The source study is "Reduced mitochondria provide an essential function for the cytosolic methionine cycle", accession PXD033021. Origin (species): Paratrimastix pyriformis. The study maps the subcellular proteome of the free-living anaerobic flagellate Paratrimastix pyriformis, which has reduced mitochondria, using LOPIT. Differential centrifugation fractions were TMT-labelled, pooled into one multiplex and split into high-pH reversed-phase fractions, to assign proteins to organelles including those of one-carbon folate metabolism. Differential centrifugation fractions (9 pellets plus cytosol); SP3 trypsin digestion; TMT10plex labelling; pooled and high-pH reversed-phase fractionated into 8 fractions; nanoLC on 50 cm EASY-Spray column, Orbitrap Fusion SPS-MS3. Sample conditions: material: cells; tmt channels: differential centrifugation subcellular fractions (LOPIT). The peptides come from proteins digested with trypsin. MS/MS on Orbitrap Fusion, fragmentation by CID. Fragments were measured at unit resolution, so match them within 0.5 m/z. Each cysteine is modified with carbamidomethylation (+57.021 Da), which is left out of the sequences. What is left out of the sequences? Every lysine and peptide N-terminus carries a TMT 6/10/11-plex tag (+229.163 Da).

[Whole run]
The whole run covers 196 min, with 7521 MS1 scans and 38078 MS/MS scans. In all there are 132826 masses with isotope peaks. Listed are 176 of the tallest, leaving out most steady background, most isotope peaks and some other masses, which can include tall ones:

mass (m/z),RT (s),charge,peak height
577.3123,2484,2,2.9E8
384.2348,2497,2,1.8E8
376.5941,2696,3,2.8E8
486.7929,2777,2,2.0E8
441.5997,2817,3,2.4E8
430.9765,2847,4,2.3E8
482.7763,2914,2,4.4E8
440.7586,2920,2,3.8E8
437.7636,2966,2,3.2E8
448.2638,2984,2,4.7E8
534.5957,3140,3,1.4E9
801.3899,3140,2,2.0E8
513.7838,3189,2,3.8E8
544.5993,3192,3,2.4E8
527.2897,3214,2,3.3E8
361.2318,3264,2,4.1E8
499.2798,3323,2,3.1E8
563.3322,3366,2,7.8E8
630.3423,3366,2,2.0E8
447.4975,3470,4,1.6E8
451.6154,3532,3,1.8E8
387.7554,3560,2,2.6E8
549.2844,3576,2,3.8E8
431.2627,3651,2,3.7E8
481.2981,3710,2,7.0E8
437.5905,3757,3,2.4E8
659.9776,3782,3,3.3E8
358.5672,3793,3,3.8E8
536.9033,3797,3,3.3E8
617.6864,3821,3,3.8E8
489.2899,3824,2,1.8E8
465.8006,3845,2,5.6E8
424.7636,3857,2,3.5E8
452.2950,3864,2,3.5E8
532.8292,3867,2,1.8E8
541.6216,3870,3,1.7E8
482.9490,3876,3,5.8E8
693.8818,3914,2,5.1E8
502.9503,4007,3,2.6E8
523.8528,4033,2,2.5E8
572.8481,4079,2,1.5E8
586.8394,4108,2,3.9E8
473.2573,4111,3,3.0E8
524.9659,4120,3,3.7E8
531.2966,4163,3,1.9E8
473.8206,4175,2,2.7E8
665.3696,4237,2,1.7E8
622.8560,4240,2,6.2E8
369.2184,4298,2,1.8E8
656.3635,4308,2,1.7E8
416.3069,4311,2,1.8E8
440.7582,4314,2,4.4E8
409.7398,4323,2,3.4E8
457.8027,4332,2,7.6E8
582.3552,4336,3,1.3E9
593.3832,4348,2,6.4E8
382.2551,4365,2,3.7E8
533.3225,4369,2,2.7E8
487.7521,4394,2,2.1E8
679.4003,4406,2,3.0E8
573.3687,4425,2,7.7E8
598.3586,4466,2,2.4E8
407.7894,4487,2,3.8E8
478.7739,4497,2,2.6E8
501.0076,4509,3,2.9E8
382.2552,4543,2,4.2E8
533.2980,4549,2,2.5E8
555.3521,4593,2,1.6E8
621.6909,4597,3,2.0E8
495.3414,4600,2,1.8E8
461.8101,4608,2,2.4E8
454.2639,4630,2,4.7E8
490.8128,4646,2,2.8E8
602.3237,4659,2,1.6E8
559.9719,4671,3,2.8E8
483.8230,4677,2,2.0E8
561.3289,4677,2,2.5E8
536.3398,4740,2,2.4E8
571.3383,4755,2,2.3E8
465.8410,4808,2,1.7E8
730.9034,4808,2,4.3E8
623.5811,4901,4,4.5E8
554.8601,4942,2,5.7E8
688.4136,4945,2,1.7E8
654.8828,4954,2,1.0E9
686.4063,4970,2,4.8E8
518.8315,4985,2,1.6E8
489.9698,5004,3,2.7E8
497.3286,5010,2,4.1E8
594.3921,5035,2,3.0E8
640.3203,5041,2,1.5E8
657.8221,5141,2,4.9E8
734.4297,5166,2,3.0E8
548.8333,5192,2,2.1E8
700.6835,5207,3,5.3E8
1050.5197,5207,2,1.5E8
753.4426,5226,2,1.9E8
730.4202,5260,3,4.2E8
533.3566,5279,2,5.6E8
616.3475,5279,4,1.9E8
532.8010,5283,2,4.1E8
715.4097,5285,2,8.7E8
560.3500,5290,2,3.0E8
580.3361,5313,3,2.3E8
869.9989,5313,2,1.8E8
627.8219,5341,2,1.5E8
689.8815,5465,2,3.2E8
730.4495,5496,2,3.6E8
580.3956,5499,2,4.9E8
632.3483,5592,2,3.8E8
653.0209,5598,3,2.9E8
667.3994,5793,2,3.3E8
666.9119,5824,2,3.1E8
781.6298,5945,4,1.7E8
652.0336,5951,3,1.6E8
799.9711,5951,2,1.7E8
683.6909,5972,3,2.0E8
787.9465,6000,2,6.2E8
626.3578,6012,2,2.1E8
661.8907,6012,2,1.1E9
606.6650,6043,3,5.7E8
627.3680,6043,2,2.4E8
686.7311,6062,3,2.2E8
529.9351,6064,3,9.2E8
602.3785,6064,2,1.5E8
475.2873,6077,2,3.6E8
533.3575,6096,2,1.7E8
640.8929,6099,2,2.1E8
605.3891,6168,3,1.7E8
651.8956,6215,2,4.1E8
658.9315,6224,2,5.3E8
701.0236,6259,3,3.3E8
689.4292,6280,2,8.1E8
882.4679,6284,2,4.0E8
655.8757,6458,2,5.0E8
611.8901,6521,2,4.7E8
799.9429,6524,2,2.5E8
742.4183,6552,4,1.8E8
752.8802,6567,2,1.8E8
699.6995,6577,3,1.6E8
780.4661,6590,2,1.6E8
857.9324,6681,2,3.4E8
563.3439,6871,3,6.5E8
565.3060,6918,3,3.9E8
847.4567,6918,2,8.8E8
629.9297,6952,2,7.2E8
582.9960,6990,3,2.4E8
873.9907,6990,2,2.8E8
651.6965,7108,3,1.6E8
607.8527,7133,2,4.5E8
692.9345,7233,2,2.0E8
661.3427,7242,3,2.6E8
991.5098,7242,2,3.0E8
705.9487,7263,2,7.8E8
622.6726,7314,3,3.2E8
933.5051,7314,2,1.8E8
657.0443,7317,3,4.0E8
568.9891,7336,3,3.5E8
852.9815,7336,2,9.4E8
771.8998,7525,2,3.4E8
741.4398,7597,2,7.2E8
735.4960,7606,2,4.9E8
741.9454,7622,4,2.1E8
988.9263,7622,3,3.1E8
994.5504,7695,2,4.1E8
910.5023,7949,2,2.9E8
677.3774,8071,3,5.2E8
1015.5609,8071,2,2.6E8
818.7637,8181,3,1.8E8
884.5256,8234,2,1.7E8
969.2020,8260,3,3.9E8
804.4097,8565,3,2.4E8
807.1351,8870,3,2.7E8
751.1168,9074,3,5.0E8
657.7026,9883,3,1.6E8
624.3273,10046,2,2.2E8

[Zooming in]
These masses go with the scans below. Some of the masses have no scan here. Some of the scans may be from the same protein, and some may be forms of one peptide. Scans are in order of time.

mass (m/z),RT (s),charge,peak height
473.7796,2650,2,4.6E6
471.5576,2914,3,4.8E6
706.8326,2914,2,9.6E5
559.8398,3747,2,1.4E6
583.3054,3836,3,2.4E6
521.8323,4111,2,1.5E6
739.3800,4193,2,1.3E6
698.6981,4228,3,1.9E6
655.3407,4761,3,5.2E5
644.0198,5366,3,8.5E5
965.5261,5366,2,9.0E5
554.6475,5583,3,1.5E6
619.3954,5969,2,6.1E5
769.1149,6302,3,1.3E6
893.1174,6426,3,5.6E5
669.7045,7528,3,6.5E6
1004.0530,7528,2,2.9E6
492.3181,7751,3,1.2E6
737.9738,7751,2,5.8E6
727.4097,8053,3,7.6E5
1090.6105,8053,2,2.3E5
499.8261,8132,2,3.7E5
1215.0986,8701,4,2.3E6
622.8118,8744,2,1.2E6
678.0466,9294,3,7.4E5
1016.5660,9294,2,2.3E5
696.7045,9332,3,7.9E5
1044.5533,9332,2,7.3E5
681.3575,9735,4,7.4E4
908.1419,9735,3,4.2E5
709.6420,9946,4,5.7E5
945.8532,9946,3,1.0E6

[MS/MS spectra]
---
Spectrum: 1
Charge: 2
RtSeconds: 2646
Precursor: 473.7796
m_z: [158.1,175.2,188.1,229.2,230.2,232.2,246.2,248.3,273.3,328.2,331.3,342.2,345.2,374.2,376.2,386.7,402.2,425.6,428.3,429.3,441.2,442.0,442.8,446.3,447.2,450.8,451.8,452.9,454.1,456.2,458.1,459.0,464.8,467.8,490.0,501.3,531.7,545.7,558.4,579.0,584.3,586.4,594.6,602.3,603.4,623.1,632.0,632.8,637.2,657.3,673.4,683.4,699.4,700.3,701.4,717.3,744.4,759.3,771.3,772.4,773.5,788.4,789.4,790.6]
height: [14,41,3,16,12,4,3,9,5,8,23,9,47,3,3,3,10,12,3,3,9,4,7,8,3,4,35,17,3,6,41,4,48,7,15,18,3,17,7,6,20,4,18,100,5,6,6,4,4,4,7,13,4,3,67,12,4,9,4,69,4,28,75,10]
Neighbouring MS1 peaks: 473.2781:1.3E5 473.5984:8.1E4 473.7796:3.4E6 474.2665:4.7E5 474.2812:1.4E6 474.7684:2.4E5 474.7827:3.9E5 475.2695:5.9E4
Suggested sequence: DGVTVAR
Match confidence: high
Peak annotations: y1-NH3 (158.1), y1 (175.2), y2-NH3 (229.2), y2 (246.2), y5++ (273.3), y3-NH3 (328.2), y3 or b1 (345.2), a2 (374.2), b2 (402.2), y4-H2O (428.3), y4 (446.3), y4 isotope (447.2), prec-H2O++ (464.8), b3 (501.3), b4-H2O or y6-H2O (584.3), y6 (602.3), y6 isotope (603.4), a5 (673.4), b5-H2O (683.4), b5 (701.4), b6 (772.4), b6 isotope (773.5)

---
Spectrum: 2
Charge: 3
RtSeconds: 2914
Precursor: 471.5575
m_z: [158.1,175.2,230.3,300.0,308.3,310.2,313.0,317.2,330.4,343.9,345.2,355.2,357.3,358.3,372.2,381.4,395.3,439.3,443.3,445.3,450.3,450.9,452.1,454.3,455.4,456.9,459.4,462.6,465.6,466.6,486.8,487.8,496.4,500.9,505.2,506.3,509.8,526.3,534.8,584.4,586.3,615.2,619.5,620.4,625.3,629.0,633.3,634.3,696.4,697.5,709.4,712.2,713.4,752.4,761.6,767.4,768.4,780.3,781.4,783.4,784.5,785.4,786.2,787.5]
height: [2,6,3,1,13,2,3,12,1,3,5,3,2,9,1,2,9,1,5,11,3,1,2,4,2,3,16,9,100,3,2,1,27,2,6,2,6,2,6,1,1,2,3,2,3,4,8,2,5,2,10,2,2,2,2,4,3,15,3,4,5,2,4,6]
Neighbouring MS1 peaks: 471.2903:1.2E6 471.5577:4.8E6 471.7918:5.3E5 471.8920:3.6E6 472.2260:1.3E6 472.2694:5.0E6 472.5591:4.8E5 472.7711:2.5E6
Suggested sequence: DCFGAHTYGR
Match confidence: high
Peak annotations: y1 (175.2), y5-H2O++ (308.3), a1 or y5++ (317.2), b1 (345.2), y3 (395.3), b6++ (459.4), prec-H2O+++ (465.6), y4 (496.4), b2 (505.2), b2 isotope (506.3), b7++ (509.8), y9++ (534.8), y5 (633.3), b4 (709.4), b5 (780.3), b5 isotope (781.4)

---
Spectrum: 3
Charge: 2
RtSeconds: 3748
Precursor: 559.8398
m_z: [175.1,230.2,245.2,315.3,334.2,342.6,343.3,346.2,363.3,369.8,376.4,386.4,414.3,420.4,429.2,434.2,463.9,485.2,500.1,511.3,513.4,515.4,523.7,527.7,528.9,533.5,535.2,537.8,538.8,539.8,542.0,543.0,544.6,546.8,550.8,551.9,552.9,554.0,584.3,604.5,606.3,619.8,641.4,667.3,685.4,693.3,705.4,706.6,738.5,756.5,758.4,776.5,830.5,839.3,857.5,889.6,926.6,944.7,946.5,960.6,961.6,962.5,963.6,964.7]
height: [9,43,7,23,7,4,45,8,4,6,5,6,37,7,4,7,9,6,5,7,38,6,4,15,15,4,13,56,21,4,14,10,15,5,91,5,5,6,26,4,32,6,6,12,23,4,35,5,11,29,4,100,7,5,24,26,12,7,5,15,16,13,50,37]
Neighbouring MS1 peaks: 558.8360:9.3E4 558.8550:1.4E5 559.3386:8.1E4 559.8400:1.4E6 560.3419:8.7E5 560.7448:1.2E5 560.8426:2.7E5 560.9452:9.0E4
Suggested sequence: LAVATATSR
Match confidence: high
Peak annotations: y1 (175.1), y2-NH3 (245.2), a1 (315.3), b1 (343.3), y3-NH3 (346.2), y3 (363.3), a2 (386.4), b2 (414.3), y4 (434.2), b3 (513.4), y5 (535.2), prec-H2O++ (550.8), b4 (584.3), y6 (606.3), b5 (685.4), y7 (705.4), b6-H2O (738.5), b6 (756.5), y8-H2O (758.4), y8 (776.5), b7 (857.5), b8-H2O (926.6), b8 (944.7)

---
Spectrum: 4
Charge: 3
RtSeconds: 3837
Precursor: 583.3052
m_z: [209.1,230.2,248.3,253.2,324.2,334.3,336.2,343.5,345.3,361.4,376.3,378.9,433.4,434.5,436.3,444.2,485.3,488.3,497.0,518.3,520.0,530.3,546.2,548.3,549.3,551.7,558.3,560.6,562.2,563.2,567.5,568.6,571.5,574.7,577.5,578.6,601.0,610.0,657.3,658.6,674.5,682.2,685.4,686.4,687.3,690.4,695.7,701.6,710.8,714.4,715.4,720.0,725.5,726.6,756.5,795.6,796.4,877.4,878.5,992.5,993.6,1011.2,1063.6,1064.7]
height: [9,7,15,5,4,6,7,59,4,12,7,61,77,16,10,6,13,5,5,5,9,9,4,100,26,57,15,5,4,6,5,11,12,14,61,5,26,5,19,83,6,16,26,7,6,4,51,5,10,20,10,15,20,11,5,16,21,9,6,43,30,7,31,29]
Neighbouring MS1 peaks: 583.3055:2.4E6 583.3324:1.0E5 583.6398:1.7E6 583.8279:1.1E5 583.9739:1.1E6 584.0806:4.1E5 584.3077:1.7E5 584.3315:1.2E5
Suggested sequence: DVNVGYDAHN[Deamidated]GK
Match confidence: high
Peak annotations: y4++ (343.5), b1 (345.3), y1 (376.3), y5++ (378.9), y2 (433.4), y2 isotope (434.5), y6++ (436.3), b2 (444.2), a3 or y3-H2O (530.3), y3 (548.3), y3 isotope (549.3), b3 (558.3), prec-H2O+++ (577.5), b9++ (601.0), b4 (657.3), b10++ (658.6), y4 (685.4), b5 (714.4), b5 isotope (715.4), y5 (756.5), b6 (877.4), b6 isotope (878.5), b7 (992.5), b7 isotope (993.6), b8 (1063.6)

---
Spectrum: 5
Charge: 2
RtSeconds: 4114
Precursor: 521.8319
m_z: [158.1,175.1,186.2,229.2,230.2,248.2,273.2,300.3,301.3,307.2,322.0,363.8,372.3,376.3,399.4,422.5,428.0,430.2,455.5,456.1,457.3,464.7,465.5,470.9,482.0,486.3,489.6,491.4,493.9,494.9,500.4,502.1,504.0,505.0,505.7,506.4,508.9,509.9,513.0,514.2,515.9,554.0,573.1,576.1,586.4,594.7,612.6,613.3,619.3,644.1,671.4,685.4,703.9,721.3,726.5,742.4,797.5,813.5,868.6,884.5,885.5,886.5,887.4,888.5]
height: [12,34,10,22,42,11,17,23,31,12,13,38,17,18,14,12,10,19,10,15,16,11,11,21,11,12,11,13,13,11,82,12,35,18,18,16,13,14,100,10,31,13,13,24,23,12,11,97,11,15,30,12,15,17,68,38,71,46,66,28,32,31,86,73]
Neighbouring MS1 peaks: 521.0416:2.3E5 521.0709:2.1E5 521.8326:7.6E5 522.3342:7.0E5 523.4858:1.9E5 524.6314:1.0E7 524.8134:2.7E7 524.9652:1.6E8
Suggested sequence: AAQILAAR
Match confidence: fairly high
Peak annotations: y1-NH3 (158.1), y1 (175.1), a1 (273.2), b1 (301.3), b2 (372.3), y4 (430.2), b3 (500.4), prec-H2O++ (513.0), b4 (613.3), y6 (671.4), b5 (726.5), y7 (742.4), b6 (797.5), b7 (868.6)

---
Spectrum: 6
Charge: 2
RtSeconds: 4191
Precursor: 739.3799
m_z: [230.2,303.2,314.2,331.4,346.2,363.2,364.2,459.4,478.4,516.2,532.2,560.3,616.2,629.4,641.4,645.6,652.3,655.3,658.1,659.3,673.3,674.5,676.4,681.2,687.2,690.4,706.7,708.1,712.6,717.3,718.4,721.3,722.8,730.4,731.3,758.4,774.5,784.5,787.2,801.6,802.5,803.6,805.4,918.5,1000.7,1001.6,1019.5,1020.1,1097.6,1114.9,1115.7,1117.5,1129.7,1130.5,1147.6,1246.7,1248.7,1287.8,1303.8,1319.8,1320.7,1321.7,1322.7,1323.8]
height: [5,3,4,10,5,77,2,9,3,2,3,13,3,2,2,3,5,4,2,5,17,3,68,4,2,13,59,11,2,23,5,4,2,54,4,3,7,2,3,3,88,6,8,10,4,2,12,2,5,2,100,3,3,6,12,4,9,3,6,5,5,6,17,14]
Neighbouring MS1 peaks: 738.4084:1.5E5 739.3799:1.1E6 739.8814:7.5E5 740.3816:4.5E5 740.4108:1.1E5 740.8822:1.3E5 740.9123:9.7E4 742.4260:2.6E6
Suggested sequence: TQTLEPTDMGR
Match confidence: high
Peak annotations: a1 (303.2), b1 (331.4), y3-NH3 (346.2), y3 (363.2), y3 isotope (364.2), b2 (459.4), y4 (478.4), b3 (560.3), a4 (645.6), b4-H2O (655.3), y6-NH3 (659.3), b4 (673.3), b4 isotope (674.5), y6 (676.4), prec-H2O++ (730.4), a5 (774.5), b5-H2O (784.5), b5 (802.5), b5 isotope (803.6), y7 (805.4), y8 (918.5), b7 (1000.7), y9 (1019.5), b8-H2O (1097.6), b8 (1115.7), y10-H2O (1129.7), y10-NH3 (1130.5), y10 (1147.6), b9 (1246.7), b10 (1303.8)

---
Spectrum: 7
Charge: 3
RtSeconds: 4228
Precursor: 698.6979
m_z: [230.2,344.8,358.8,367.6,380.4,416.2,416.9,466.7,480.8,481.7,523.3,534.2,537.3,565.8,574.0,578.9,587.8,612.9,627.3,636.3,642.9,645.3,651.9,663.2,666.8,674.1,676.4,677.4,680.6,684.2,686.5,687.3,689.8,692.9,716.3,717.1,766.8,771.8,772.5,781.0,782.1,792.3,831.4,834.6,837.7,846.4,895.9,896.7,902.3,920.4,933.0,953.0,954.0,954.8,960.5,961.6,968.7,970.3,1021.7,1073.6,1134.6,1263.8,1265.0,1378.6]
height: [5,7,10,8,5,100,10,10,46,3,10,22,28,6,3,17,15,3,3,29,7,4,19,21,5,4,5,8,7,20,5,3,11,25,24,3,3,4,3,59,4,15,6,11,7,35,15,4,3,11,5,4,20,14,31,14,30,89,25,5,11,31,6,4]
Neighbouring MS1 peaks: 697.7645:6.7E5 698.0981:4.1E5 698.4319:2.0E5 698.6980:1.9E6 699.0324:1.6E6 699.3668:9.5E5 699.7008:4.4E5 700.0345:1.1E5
Suggested sequence: KEDEITQEEMVER
Match confidence: high
Peak annotations: b2++ (358.8), b3++ (416.2), b4++ (480.8), y4 (534.2), b5++ (537.3), b6-H2O++ (578.9), b6++ (587.8), b7-H2O++ (642.9), y5-H2O (645.3), b7++ (651.9), y5 (663.2), y11++ (689.8), prec-H2O+++ (692.9), b2 or b8++ (716.3), b9++ (781.0), y6 (792.3), b3 (831.4), b10++ (846.4), b11++ (895.9), y7-H2O (902.3), y7 (920.4), b4 or b12++ (960.5), y8 (1021.7), b5 (1073.6), y9 (1134.6), y10 (1263.8), y11 (1378.6)

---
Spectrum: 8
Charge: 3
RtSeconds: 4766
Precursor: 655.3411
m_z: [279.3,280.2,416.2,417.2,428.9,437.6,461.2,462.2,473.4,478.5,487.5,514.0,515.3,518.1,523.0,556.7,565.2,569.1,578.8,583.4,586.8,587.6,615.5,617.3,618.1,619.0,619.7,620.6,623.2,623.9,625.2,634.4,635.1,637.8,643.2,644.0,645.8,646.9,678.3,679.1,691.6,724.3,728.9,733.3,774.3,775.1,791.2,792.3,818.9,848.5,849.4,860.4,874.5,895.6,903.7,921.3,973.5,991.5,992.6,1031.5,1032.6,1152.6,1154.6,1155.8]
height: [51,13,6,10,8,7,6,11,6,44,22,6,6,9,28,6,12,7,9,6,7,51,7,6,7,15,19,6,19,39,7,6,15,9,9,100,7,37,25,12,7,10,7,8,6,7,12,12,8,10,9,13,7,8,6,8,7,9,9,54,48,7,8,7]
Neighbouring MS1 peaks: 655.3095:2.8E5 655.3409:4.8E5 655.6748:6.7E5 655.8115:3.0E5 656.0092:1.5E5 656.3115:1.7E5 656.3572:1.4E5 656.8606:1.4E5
Suggested sequence: ATSQVGTVAELCTNGAR
Match confidence: high
Peak annotations: y4 (417.2), b8-H2O++ (478.5), b8++ or y9-H2O++ (487.5), y5 (518.1), b9++ (523.0), b10++ (587.6), b4 (617.3), b11++ (644.0), y6 (678.3), b12++ (724.3), y7 (791.2), b15++ (860.4), b7 (874.5), b16++ (895.6), b8 (973.5), y9 (991.5)

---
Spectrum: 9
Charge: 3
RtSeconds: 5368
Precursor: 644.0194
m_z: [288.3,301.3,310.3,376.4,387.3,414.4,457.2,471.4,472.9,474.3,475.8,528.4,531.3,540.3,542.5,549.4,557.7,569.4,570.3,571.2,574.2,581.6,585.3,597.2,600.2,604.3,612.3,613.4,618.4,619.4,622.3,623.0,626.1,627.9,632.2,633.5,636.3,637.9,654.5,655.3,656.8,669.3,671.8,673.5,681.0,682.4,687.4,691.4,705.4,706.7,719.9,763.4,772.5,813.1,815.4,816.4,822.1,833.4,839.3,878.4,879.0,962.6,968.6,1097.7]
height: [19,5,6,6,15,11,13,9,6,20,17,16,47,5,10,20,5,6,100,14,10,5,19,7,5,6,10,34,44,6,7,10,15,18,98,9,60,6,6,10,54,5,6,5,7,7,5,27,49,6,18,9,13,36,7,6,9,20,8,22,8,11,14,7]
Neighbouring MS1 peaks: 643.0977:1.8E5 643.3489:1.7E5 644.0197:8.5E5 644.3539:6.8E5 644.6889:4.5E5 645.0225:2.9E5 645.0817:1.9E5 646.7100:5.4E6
Suggested sequence: ALGVAPTEEQSSGSVLR
Match confidence: high
Peak annotations: y2 (288.3), b1 (301.3), y3 (387.3), b2 (414.4), b3 (471.4), y4 (474.3), b8-H2O++ (475.8), y5 (531.3), b9-H2O++ (540.3), b9++ (549.4), b4 (570.3), b4 isotope (571.2), b10-H2O++ (604.3), b10++ (613.4), y6 (618.4), y6 isotope (619.4), y12-H2O++ (636.3), b11++ (656.8), y13-H2O++ (671.8), y13++ (681.0), y7-H2O (687.4), b12-H2O++ (691.4), y7 (705.4), b13-H2O++ (719.9), b14-H2O++ (763.4), b14++ (772.5), b15-H2O++ (813.1), b15++ (822.1), y8 (833.4), b16++ (878.4), y9 (962.6), b8 (968.6), b9 (1097.7)

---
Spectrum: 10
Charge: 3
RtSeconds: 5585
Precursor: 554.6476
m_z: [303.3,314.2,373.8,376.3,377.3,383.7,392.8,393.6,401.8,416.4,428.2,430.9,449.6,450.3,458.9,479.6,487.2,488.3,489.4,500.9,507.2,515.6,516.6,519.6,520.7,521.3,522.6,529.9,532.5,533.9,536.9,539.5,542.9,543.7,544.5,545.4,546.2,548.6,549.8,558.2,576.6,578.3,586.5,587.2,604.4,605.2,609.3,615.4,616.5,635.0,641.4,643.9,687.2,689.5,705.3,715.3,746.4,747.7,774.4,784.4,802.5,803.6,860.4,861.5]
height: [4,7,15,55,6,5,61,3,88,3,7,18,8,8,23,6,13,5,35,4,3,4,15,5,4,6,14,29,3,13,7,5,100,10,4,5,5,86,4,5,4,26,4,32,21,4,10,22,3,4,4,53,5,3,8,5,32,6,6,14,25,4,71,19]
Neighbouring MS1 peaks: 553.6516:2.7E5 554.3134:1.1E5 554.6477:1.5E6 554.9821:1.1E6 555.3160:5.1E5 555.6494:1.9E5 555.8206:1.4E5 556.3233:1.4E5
Suggested sequence: SVAAGMNPTDLK
Match confidence: high
Peak annotations: b6++ (373.8), y1 (376.3), y1 isotope (377.3), y5++ (401.8), b2 (416.4), b7++ (430.9), y6-NH3++ or y6-H2O++ (450.3), y6++ (458.9), b3 (487.2), b3 isotope (488.3), y2 (489.4), b9++ (529.9), prec-H2O+++ (548.6), b10-H2O++ (578.3), b10++ (587.2), y3 (604.4), y3 isotope (605.2), b5 (615.4), b5 isotope (616.5), b11++ (643.9), b6 (746.4), y5-H2O (784.4), y5 (802.5), y5 isotope (803.6), b7 (860.4), b7 isotope (861.5)

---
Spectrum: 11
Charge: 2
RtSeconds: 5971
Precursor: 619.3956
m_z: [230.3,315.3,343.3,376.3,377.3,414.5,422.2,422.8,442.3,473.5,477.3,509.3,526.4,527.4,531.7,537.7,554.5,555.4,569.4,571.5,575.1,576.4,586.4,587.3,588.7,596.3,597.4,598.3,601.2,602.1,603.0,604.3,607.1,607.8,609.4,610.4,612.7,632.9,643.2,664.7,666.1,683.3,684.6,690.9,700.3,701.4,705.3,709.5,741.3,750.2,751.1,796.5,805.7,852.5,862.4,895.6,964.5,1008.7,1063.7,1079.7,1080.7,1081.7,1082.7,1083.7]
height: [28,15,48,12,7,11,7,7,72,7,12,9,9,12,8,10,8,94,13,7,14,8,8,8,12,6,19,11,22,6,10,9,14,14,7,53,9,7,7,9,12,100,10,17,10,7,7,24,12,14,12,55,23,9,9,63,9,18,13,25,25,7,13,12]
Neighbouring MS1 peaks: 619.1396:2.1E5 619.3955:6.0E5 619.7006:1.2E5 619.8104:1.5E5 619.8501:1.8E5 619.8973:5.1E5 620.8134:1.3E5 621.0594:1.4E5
Suggested sequence: LVLPGPGTVR
Match confidence: high
Peak annotations: a1 (315.3), b1 (343.3), b2 (442.3), a3 (527.4), b3 (555.4), y6 (586.4), prec-H2O++ (610.4), y7 (683.3), b5 (709.5), y8 (796.5), y9 (895.6), b8 (964.5), b9 (1063.7)

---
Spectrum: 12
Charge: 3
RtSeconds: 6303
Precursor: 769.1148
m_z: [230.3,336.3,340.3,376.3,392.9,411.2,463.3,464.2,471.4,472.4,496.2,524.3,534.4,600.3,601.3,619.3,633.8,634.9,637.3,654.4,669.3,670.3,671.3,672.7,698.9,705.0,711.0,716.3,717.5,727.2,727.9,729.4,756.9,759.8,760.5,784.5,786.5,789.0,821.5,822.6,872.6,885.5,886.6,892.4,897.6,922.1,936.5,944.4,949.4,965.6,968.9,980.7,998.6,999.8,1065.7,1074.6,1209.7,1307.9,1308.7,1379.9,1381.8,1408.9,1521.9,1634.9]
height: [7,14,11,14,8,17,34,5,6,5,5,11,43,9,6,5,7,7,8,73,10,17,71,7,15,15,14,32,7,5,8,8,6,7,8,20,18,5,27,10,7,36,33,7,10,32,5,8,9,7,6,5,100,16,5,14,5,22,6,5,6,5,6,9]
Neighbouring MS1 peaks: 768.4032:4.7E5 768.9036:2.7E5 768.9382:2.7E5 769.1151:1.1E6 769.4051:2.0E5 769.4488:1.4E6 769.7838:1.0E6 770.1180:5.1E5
Suggested sequence: AAVEEGVLPGGGAALLHASK
Match confidence: high
Peak annotations: y4++ (336.3), y1 (376.3), y5++ (392.9), y2 (463.3), y2 isotope (464.2), b3 (471.4), y3 (534.4), b4 (600.3), b12++ (633.8), y12++ (654.4), b13++ or y19+++ (669.3), y4 (671.3), b14++ (705.0), y13++ (711.0), b5 (729.4), y14++ (760.5), y5 (784.5), b6 (786.5), y15++ (789.0), b7 (885.5), y6 (897.6), b18++ (922.1), b19++ (965.6), b8 (998.6), b8 isotope (999.8), b11 (1209.7), y12 (1307.9), y12 isotope (1308.7), b14 (1408.9), b15 (1521.9), b16 (1634.9)

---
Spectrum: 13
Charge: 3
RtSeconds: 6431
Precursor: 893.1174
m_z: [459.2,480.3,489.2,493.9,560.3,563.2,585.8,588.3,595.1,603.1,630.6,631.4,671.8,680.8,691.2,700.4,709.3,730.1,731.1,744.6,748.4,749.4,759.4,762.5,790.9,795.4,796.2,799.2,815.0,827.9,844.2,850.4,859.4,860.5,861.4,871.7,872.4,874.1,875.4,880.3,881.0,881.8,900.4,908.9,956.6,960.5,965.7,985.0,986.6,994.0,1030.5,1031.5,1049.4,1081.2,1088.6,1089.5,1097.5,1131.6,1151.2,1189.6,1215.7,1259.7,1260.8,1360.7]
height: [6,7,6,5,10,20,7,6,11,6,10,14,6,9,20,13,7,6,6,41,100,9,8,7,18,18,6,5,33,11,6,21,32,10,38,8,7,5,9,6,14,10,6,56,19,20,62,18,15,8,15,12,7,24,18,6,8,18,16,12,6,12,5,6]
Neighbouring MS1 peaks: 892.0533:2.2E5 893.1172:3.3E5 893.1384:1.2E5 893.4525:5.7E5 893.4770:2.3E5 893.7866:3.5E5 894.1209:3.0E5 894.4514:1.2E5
Suggested sequence: ATSVNGEAATGATGATGAVLGQWDSR
Match confidence: high
Peak annotations: b3 (489.2), y4 (563.2), b4 (588.3), b13-H2O++ (671.8), b13++ (680.8), y5 (691.2), b14-H2O++ (700.4), b14++ (709.3), y6 (748.4), y6 isotope (749.4), b6 (759.4), b16++ (795.4), b17-H2O++ (815.0), b18-H2O++ (850.4), b18++ (859.4), y7 (861.4), b19++ (908.9), b20-H2O++ (956.6), y8 (960.5), b20++ (965.7), b21-H2O++ (985.0), b21++ (994.0), b9 (1030.5), y9 (1031.5), y10 (1088.6), y10 isotope (1089.5), b10 (1131.6), b23++ (1151.2), y11 (1189.6), b12 (1259.7), b13 (1360.7)

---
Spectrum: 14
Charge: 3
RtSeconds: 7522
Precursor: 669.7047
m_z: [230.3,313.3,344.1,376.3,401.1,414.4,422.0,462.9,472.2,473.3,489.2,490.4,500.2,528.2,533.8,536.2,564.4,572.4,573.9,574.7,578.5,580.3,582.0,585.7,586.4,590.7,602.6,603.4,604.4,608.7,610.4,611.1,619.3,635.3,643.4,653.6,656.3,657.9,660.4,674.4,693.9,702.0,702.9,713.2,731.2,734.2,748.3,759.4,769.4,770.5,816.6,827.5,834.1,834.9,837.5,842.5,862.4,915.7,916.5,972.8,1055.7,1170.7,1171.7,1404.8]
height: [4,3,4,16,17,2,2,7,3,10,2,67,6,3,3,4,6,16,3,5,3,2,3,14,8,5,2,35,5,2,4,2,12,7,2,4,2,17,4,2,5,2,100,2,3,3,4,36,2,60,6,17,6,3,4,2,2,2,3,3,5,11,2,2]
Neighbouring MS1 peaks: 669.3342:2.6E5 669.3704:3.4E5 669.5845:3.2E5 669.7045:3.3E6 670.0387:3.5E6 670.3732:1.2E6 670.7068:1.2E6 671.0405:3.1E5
Suggested sequence: VQDVVGPMDYALNK
Match confidence: high
Peak annotations: y1 (376.3), b7++ (462.9), y2-NH3 (473.3), y2 (490.4), b3 (572.4), b9++ (585.7), y3 (603.4), y3 isotope (604.4), y9-H2O++ (610.4), y9++ (619.3), y4 (674.4), b11-H2O++ (693.9), b11++ (702.9), b12++ (759.4), b5 (770.5), b13++ (816.6), b6 (827.5), y5 (837.5), b8 (1055.7), b9 (1170.7), b9 isotope (1171.7), b11 (1404.8)

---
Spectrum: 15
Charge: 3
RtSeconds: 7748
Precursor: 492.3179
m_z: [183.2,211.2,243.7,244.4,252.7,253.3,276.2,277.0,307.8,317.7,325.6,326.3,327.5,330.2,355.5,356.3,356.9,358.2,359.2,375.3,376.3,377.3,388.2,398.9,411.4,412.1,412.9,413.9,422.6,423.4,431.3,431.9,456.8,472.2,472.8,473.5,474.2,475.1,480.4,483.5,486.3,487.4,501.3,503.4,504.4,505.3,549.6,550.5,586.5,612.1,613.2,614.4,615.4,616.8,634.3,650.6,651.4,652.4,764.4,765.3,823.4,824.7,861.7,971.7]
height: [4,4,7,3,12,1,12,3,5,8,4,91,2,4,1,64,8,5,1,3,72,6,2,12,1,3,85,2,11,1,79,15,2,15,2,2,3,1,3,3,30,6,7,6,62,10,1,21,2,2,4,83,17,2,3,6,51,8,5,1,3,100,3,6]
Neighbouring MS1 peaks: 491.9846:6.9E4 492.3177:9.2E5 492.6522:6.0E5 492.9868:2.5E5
Suggested sequence: SALLPIFQK
Match confidence: high
Peak annotations: y2++ (252.7), b4++ (307.8), y3++ (326.3), b5++ (356.3), y1-H2O (358.2), y1-H2O isotope (359.2), y1 (376.3), y1 isotope (377.3), b2 (388.2), b6++ (412.9), y5++ (431.3), b3 (501.3), y2 (504.4), y2 isotope (505.3), b8++ (550.5), b4 (614.4), b4 isotope (615.4), y3 (651.4), y3 isotope (652.4), y4 (764.4), y4 isotope (765.3), y5 (861.7), b7 (971.7)

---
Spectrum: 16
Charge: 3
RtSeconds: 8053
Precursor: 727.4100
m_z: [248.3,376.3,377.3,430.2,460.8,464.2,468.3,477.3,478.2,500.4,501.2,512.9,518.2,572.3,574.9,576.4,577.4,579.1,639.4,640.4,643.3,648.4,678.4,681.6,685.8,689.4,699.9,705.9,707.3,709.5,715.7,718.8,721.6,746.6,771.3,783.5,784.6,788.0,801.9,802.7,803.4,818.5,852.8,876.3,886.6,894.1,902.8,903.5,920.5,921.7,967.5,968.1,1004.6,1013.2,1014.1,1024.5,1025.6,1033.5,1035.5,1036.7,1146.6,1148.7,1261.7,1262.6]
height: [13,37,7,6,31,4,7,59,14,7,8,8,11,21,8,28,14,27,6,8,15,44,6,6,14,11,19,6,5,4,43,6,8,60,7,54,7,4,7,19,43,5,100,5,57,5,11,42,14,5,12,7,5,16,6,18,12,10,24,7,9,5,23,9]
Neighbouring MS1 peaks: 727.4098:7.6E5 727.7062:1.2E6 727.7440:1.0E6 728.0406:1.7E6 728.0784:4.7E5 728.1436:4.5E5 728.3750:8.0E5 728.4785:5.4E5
Suggested sequence: SFGNFNQPLQELVTK
Match confidence: high
Peak annotations: y1 (376.3), y1 isotope (377.3), b2 (464.2), y2 (477.3), y2 isotope (478.2), b7++ (512.9), y3 (576.4), y3 isotope (577.4), y8++ (579.1), y9++ (643.3), y4 (689.4), y10++ (699.9), prec-H2O+++ (721.6), b11++ (746.6), y5 (818.5), b13++ (852.8), b14-H2O++ (894.1), b14++ (902.8), b7 (1024.5), b7 isotope (1025.6)

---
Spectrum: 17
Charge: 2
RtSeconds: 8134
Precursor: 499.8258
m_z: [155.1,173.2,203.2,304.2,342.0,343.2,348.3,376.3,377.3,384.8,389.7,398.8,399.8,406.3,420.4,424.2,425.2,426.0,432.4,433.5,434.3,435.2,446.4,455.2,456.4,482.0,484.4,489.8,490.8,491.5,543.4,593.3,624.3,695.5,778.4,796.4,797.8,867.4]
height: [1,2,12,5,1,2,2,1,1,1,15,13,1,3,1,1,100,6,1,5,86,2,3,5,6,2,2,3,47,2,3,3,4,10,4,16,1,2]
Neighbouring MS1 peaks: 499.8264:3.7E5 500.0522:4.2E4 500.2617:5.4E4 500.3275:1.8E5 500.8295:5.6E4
Suggested sequence: LIPAATAL
Match confidence: high
Peak annotations: y2 (203.2), y3 (304.2), y5 (446.4), b2 (456.4), prec-H2O++ (490.8), y6 (543.4), b4 (624.3), b5 (695.5), b6-H2O (778.4), b6 (796.4)

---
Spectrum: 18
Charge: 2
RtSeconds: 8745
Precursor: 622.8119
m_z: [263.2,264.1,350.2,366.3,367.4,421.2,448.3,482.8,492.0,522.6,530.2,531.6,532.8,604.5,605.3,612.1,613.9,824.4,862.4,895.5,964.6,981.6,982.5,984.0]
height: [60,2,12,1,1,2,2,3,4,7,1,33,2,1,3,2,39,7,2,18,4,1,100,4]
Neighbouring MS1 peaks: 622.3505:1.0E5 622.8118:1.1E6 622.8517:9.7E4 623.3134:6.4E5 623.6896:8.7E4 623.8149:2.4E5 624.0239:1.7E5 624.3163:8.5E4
Suggested sequence: FDQGFASPF
Match confidence: high
Peak annotations: y2 (263.2), y3 (350.2), y4 (421.2), prec-H2O++ (613.9), b5 (824.4), b6 (895.5), b7-H2O (964.6), b7 (982.5)

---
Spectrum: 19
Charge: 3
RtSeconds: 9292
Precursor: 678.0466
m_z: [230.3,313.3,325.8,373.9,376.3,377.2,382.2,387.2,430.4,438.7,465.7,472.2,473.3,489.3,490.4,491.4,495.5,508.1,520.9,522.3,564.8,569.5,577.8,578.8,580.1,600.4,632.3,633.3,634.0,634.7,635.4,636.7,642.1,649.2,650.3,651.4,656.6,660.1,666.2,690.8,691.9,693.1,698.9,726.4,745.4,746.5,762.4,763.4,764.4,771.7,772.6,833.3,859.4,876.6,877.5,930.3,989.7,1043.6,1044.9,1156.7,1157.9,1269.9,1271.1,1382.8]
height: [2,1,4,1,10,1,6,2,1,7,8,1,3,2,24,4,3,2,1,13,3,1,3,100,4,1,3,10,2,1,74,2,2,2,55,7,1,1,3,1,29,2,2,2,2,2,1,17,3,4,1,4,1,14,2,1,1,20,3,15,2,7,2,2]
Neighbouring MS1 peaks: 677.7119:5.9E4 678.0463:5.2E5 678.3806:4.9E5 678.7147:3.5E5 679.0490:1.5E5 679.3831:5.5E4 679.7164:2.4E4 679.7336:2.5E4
Suggested sequence: MELDDPLILLCNK
Match confidence: high
Peak annotations: y3++ (325.8), y1 (376.3), y1 isotope (377.2), y4++ (382.2), b6++ (465.7), y2 or b2 (490.4), y6++ (495.5), b7++ (522.3), b8++ (578.8), y3-H2O (632.3), y3-NH3 (633.3), b9++ (635.4), y3 (650.3), y3 isotope (651.4), b10++ (691.9), y4-H2O (745.4), y4-NH3 (746.5), y4 (763.4), y4 isotope (764.4), b5 (833.3), y5 (876.6), y5 isotope (877.5), b7 (1043.6), b8 (1156.7), b8 isotope (1157.9), b9 (1269.9)

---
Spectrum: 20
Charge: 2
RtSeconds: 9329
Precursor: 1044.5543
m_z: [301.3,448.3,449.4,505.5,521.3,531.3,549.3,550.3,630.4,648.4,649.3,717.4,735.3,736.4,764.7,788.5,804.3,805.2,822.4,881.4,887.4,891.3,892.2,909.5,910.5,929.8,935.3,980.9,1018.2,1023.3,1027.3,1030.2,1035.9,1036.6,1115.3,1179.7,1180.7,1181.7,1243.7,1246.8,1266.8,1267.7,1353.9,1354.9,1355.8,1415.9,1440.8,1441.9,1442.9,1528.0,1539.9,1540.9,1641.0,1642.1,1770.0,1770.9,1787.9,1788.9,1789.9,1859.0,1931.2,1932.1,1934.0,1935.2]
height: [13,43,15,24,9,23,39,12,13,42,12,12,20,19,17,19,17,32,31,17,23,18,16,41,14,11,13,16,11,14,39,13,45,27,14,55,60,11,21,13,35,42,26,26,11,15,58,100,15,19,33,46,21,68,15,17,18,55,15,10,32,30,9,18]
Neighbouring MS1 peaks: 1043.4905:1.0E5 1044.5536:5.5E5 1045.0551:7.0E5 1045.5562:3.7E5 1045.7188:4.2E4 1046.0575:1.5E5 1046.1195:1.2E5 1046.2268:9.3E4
Suggested sequence: AFTVSSSPFFNLLESGR
Match confidence: high
Peak annotations: b1 (301.3), y4 or b2 (448.3), a3 (521.3), b3-H2O (531.3), b3 (549.3), b3 isotope (550.3), b4-H2O (630.4), b4 (648.4), b4 isotope (649.3), b5-H2O (717.4), b5 (735.3), y7 (788.5), b6-H2O (804.3), b6 (822.4), b7 (909.5), b7 isotope (910.5), prec-H2O++ (1035.9), y10 (1179.7), y11 (1266.8), y12 (1353.9), y12 isotope (1354.9), y13 (1440.8), b12 (1528.0), y14 (1539.9), y15 or b13 (1641.0), b14 (1770.0), b14 isotope (1770.9), y16 (1787.9)

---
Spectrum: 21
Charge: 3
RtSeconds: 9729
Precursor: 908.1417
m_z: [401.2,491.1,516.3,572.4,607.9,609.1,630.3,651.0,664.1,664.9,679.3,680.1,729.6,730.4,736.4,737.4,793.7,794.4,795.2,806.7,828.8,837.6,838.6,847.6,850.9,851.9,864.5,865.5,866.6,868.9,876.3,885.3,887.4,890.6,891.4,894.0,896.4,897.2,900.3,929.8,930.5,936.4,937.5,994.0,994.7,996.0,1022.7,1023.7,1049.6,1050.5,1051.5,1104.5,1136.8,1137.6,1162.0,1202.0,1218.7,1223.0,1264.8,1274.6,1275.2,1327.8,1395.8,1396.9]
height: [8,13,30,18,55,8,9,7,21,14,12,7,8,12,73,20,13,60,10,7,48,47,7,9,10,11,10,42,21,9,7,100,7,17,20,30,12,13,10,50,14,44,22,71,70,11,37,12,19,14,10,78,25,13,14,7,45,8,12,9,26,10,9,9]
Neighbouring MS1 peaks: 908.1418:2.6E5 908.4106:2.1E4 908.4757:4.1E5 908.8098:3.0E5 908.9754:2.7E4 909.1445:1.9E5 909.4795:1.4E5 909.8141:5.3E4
Suggested sequence: VTHNGIEYAIMQSLAEGYDILR
Match confidence: high
Peak annotations: y3 (401.2), y4 (516.3), b8++ (572.4), b9++ (607.9), y5 (679.3), b11++ (730.4), y6 (736.4), y6 isotope (737.4), b12++ (794.4), b13++ (837.6), y7 (865.5), y7 isotope (866.6), b14++ (894.0), b15++ (929.8), y8 (936.4), y8 isotope (937.5), b16++ (994.0), b17++ (1022.7), y9 (1049.6), y9 isotope (1050.5), b18++ (1104.5), b19++ (1162.0), y11 (1264.8), b21++ (1274.6), b10 (1327.8), y12 (1395.8), y12 isotope (1396.9)

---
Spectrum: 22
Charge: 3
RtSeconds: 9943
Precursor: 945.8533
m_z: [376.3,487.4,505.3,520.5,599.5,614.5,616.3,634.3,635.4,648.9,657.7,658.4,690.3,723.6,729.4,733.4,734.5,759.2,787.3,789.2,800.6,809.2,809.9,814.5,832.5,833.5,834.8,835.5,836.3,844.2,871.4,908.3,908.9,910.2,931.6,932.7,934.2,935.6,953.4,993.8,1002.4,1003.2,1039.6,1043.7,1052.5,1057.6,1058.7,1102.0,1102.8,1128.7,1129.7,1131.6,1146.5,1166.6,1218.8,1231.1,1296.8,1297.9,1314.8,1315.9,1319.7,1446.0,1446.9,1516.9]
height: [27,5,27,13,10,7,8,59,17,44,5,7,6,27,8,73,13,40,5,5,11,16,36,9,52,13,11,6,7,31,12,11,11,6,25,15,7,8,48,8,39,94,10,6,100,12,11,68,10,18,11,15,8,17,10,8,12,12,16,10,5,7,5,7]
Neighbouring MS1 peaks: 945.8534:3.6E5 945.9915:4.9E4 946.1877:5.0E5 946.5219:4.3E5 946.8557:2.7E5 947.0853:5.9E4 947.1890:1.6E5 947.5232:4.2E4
Suggested sequence: TALVDAASVASVMATSEAVVVEEK
Match confidence: high
Peak annotations: y1 (376.3), y2 (505.3), b4 (614.5), y3-H2O (616.3), y3 (634.3), y3 isotope (635.4), b12-H2O++ (648.9), b13++ (723.6), b5 (729.4), y4 (733.4), y4 isotope (734.5), b14++ (759.2), b6 or b15-H2O++ (800.6), b15++ (809.9), y5-H2O (814.5), y5 (832.5), y5 isotope (833.5), b16-H2O++ (844.2), b7 (871.4), b17-H2O++ or b17-NH3++ (908.9), y6 (931.6), y6 isotope (932.7), b18++ (953.4), b19++ or y7 (1002.4), b9-H2O (1039.6), b20++ (1052.5), b9 (1057.6), b21++ (1102.0), b10 (1128.7), b10 isotope (1129.7), y8 (1131.6), b22++ (1166.6), y9 (1218.8), b23++ (1231.1), b12-H2O (1296.8), b12-H2O isotope (1297.9), b12 (1314.8), b12 isotope (1315.9), y10 (1319.7), b13 (1446.0), b13 isotope (1446.9), b14 (1516.9)

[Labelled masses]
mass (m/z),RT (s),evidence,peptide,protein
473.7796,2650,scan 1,DGVTVAR,Chaperonin 60 (B0F464)
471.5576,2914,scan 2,DCFGAHTYGR,"6-phosphogluconate dehydrogenase, decarboxylating (A0ABQ8UR16)"
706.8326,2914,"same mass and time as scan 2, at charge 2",DCFGAHTYGR,"6-phosphogluconate dehydrogenase, decarboxylating (A0ABQ8UR16)"
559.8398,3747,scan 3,LAVATATSR,DExH-box ATP-dependent RNA helicase DExH14 (A0ABQ8UVX9)
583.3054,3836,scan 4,DVNVGYDAHN[Deamidated]GK,Chaperonin 60 (B0F464)
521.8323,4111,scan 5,AAQILAAR,DExH-box ATP-dependent RNA helicase DExH14 (A0ABQ8UVX9)
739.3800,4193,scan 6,TQTLEPTDMGR,DExH-box ATP-dependent RNA helicase DExH14 (A0ABQ8UVX9)
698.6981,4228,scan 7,KEDEITQEEMVER,Uncharacterized protein (A0ABQ8UFC5)
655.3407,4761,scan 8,ATSQVGTVAELCTNGAR,DNA double-strand break repair Rad50 ATPase (A0ABQ8UBH2)
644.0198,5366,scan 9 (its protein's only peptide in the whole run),ALGVAPTEEQSSGSVLR,U4/U6 small nuclear ribonucleoprotein PRP31 (A0ABQ8U9I8) (rests on one peptide)
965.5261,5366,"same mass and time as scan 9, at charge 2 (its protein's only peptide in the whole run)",ALGVAPTEEQSSGSVLR,U4/U6 small nuclear ribonucleoprotein PRP31 (A0ABQ8U9I8) (rests on one peptide)
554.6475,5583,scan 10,SVAAGMNPTDLK,Chaperonin 60 (B0F464)
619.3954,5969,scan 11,LVLPGPGTVR,DNA double-strand break repair Rad50 ATPase (A0ABQ8UBH2)
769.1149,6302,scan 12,AAVEEGVLPGGGAALLHASK,Chaperonin 60 (B0F464)
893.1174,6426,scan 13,ATSVNGEAATGATGATGAVLGQWDSR,DNA double-strand break repair Rad50 ATPase (A0ABQ8UBH2)
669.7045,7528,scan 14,VQDVVGPMDYALNK,Chaperonin 60 (B0F464)
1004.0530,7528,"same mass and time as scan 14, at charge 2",VQDVVGPMDYALNK,Chaperonin 60 (B0F464)
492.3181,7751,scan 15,SALLPIFQK,"6-phosphogluconate dehydrogenase, decarboxylating (A0ABQ8UR16)"
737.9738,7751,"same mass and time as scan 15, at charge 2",SALLPIFQK,"6-phosphogluconate dehydrogenase, decarboxylating (A0ABQ8UR16)"
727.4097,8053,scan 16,SFGNFNQPLQELVTK,Uncharacterized protein (A0ABQ8UFC5)
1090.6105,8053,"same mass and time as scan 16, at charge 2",SFGNFNQPLQELVTK,Uncharacterized protein (A0ABQ8UFC5)
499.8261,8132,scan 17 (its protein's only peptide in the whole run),LIPAATAL,G-protein coupled receptors family 2 profile 2 domain-containing protein (A0ABQ8UM65) (rests on one peptide)
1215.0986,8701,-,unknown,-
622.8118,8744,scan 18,FDQGFASPF,Chaperonin 60 (B0F464)
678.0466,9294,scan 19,MELDDPLILLCNK,Chaperonin 60 (B0F464)
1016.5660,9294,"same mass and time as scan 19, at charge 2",MELDDPLILLCNK,Chaperonin 60 (B0F464)
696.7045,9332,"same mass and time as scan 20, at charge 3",AFTVSSSPFFNLLESGR,DNA double-strand break repair Rad50 ATPase (A0ABQ8UBH2)
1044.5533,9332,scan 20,AFTVSSSPFFNLLESGR,DNA double-strand break repair Rad50 ATPase (A0ABQ8UBH2)
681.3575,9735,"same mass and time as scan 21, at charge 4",VTHNGIEYAIMQSLAEGYDILR,"6-phosphogluconate dehydrogenase, decarboxylating (A0ABQ8UR16)"
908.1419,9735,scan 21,VTHNGIEYAIMQSLAEGYDILR,"6-phosphogluconate dehydrogenase, decarboxylating (A0ABQ8UR16)"
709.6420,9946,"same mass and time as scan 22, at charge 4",TALVDAASVASVMATSEAVVVEEK,Chaperonin 60 (B0F464)
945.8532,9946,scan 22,TALVDAASVASVMATSEAVVVEEK,Chaperonin 60 (B0F464)

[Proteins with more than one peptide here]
- Scans 1, 4, 10, 12, 14, 18, 19 and 22: 8 peptides of Chaperonin 60 (PAPYR_10635, B0F464). These scans cover residues 67-73, 121-132, 210-218, 228-240, 245-258, 422-441, 493-504 and 522-545 of its 561 residues.
- Scans 2, 15 and 21: 3 peptides of 6-phosphogluconate dehydrogenase, decarboxylating (PAPYR_3116, A0ABQ8UR16). These scans cover residues 357-378, 547-555 and 624-633 of its 651 residues.
- Scans 3, 5 and 6: 3 peptides of DExH-box ATP-dependent RNA helicase DExH14 (PAPYR_865, A0ABQ8UVX9). These scans cover residues 979-986, 995-1005 and 2014-2022 of its 2067 residues.
- Scans 7 and 16: 2 peptides of Uncharacterized protein (PAPYR_9478, A0ABQ8UFC5). These scans cover residues 71-85 and 103-115 of its 996 residues.
- Scans 8, 11, 13 and 20: 4 peptides of DNA double-strand break repair Rad50 ATPase (PAPYR_8031, A0ABQ8UBH2). These scans cover residues 671-687, 1149-1174, 1224-1233 and 1581-1597 of its 1928 residues.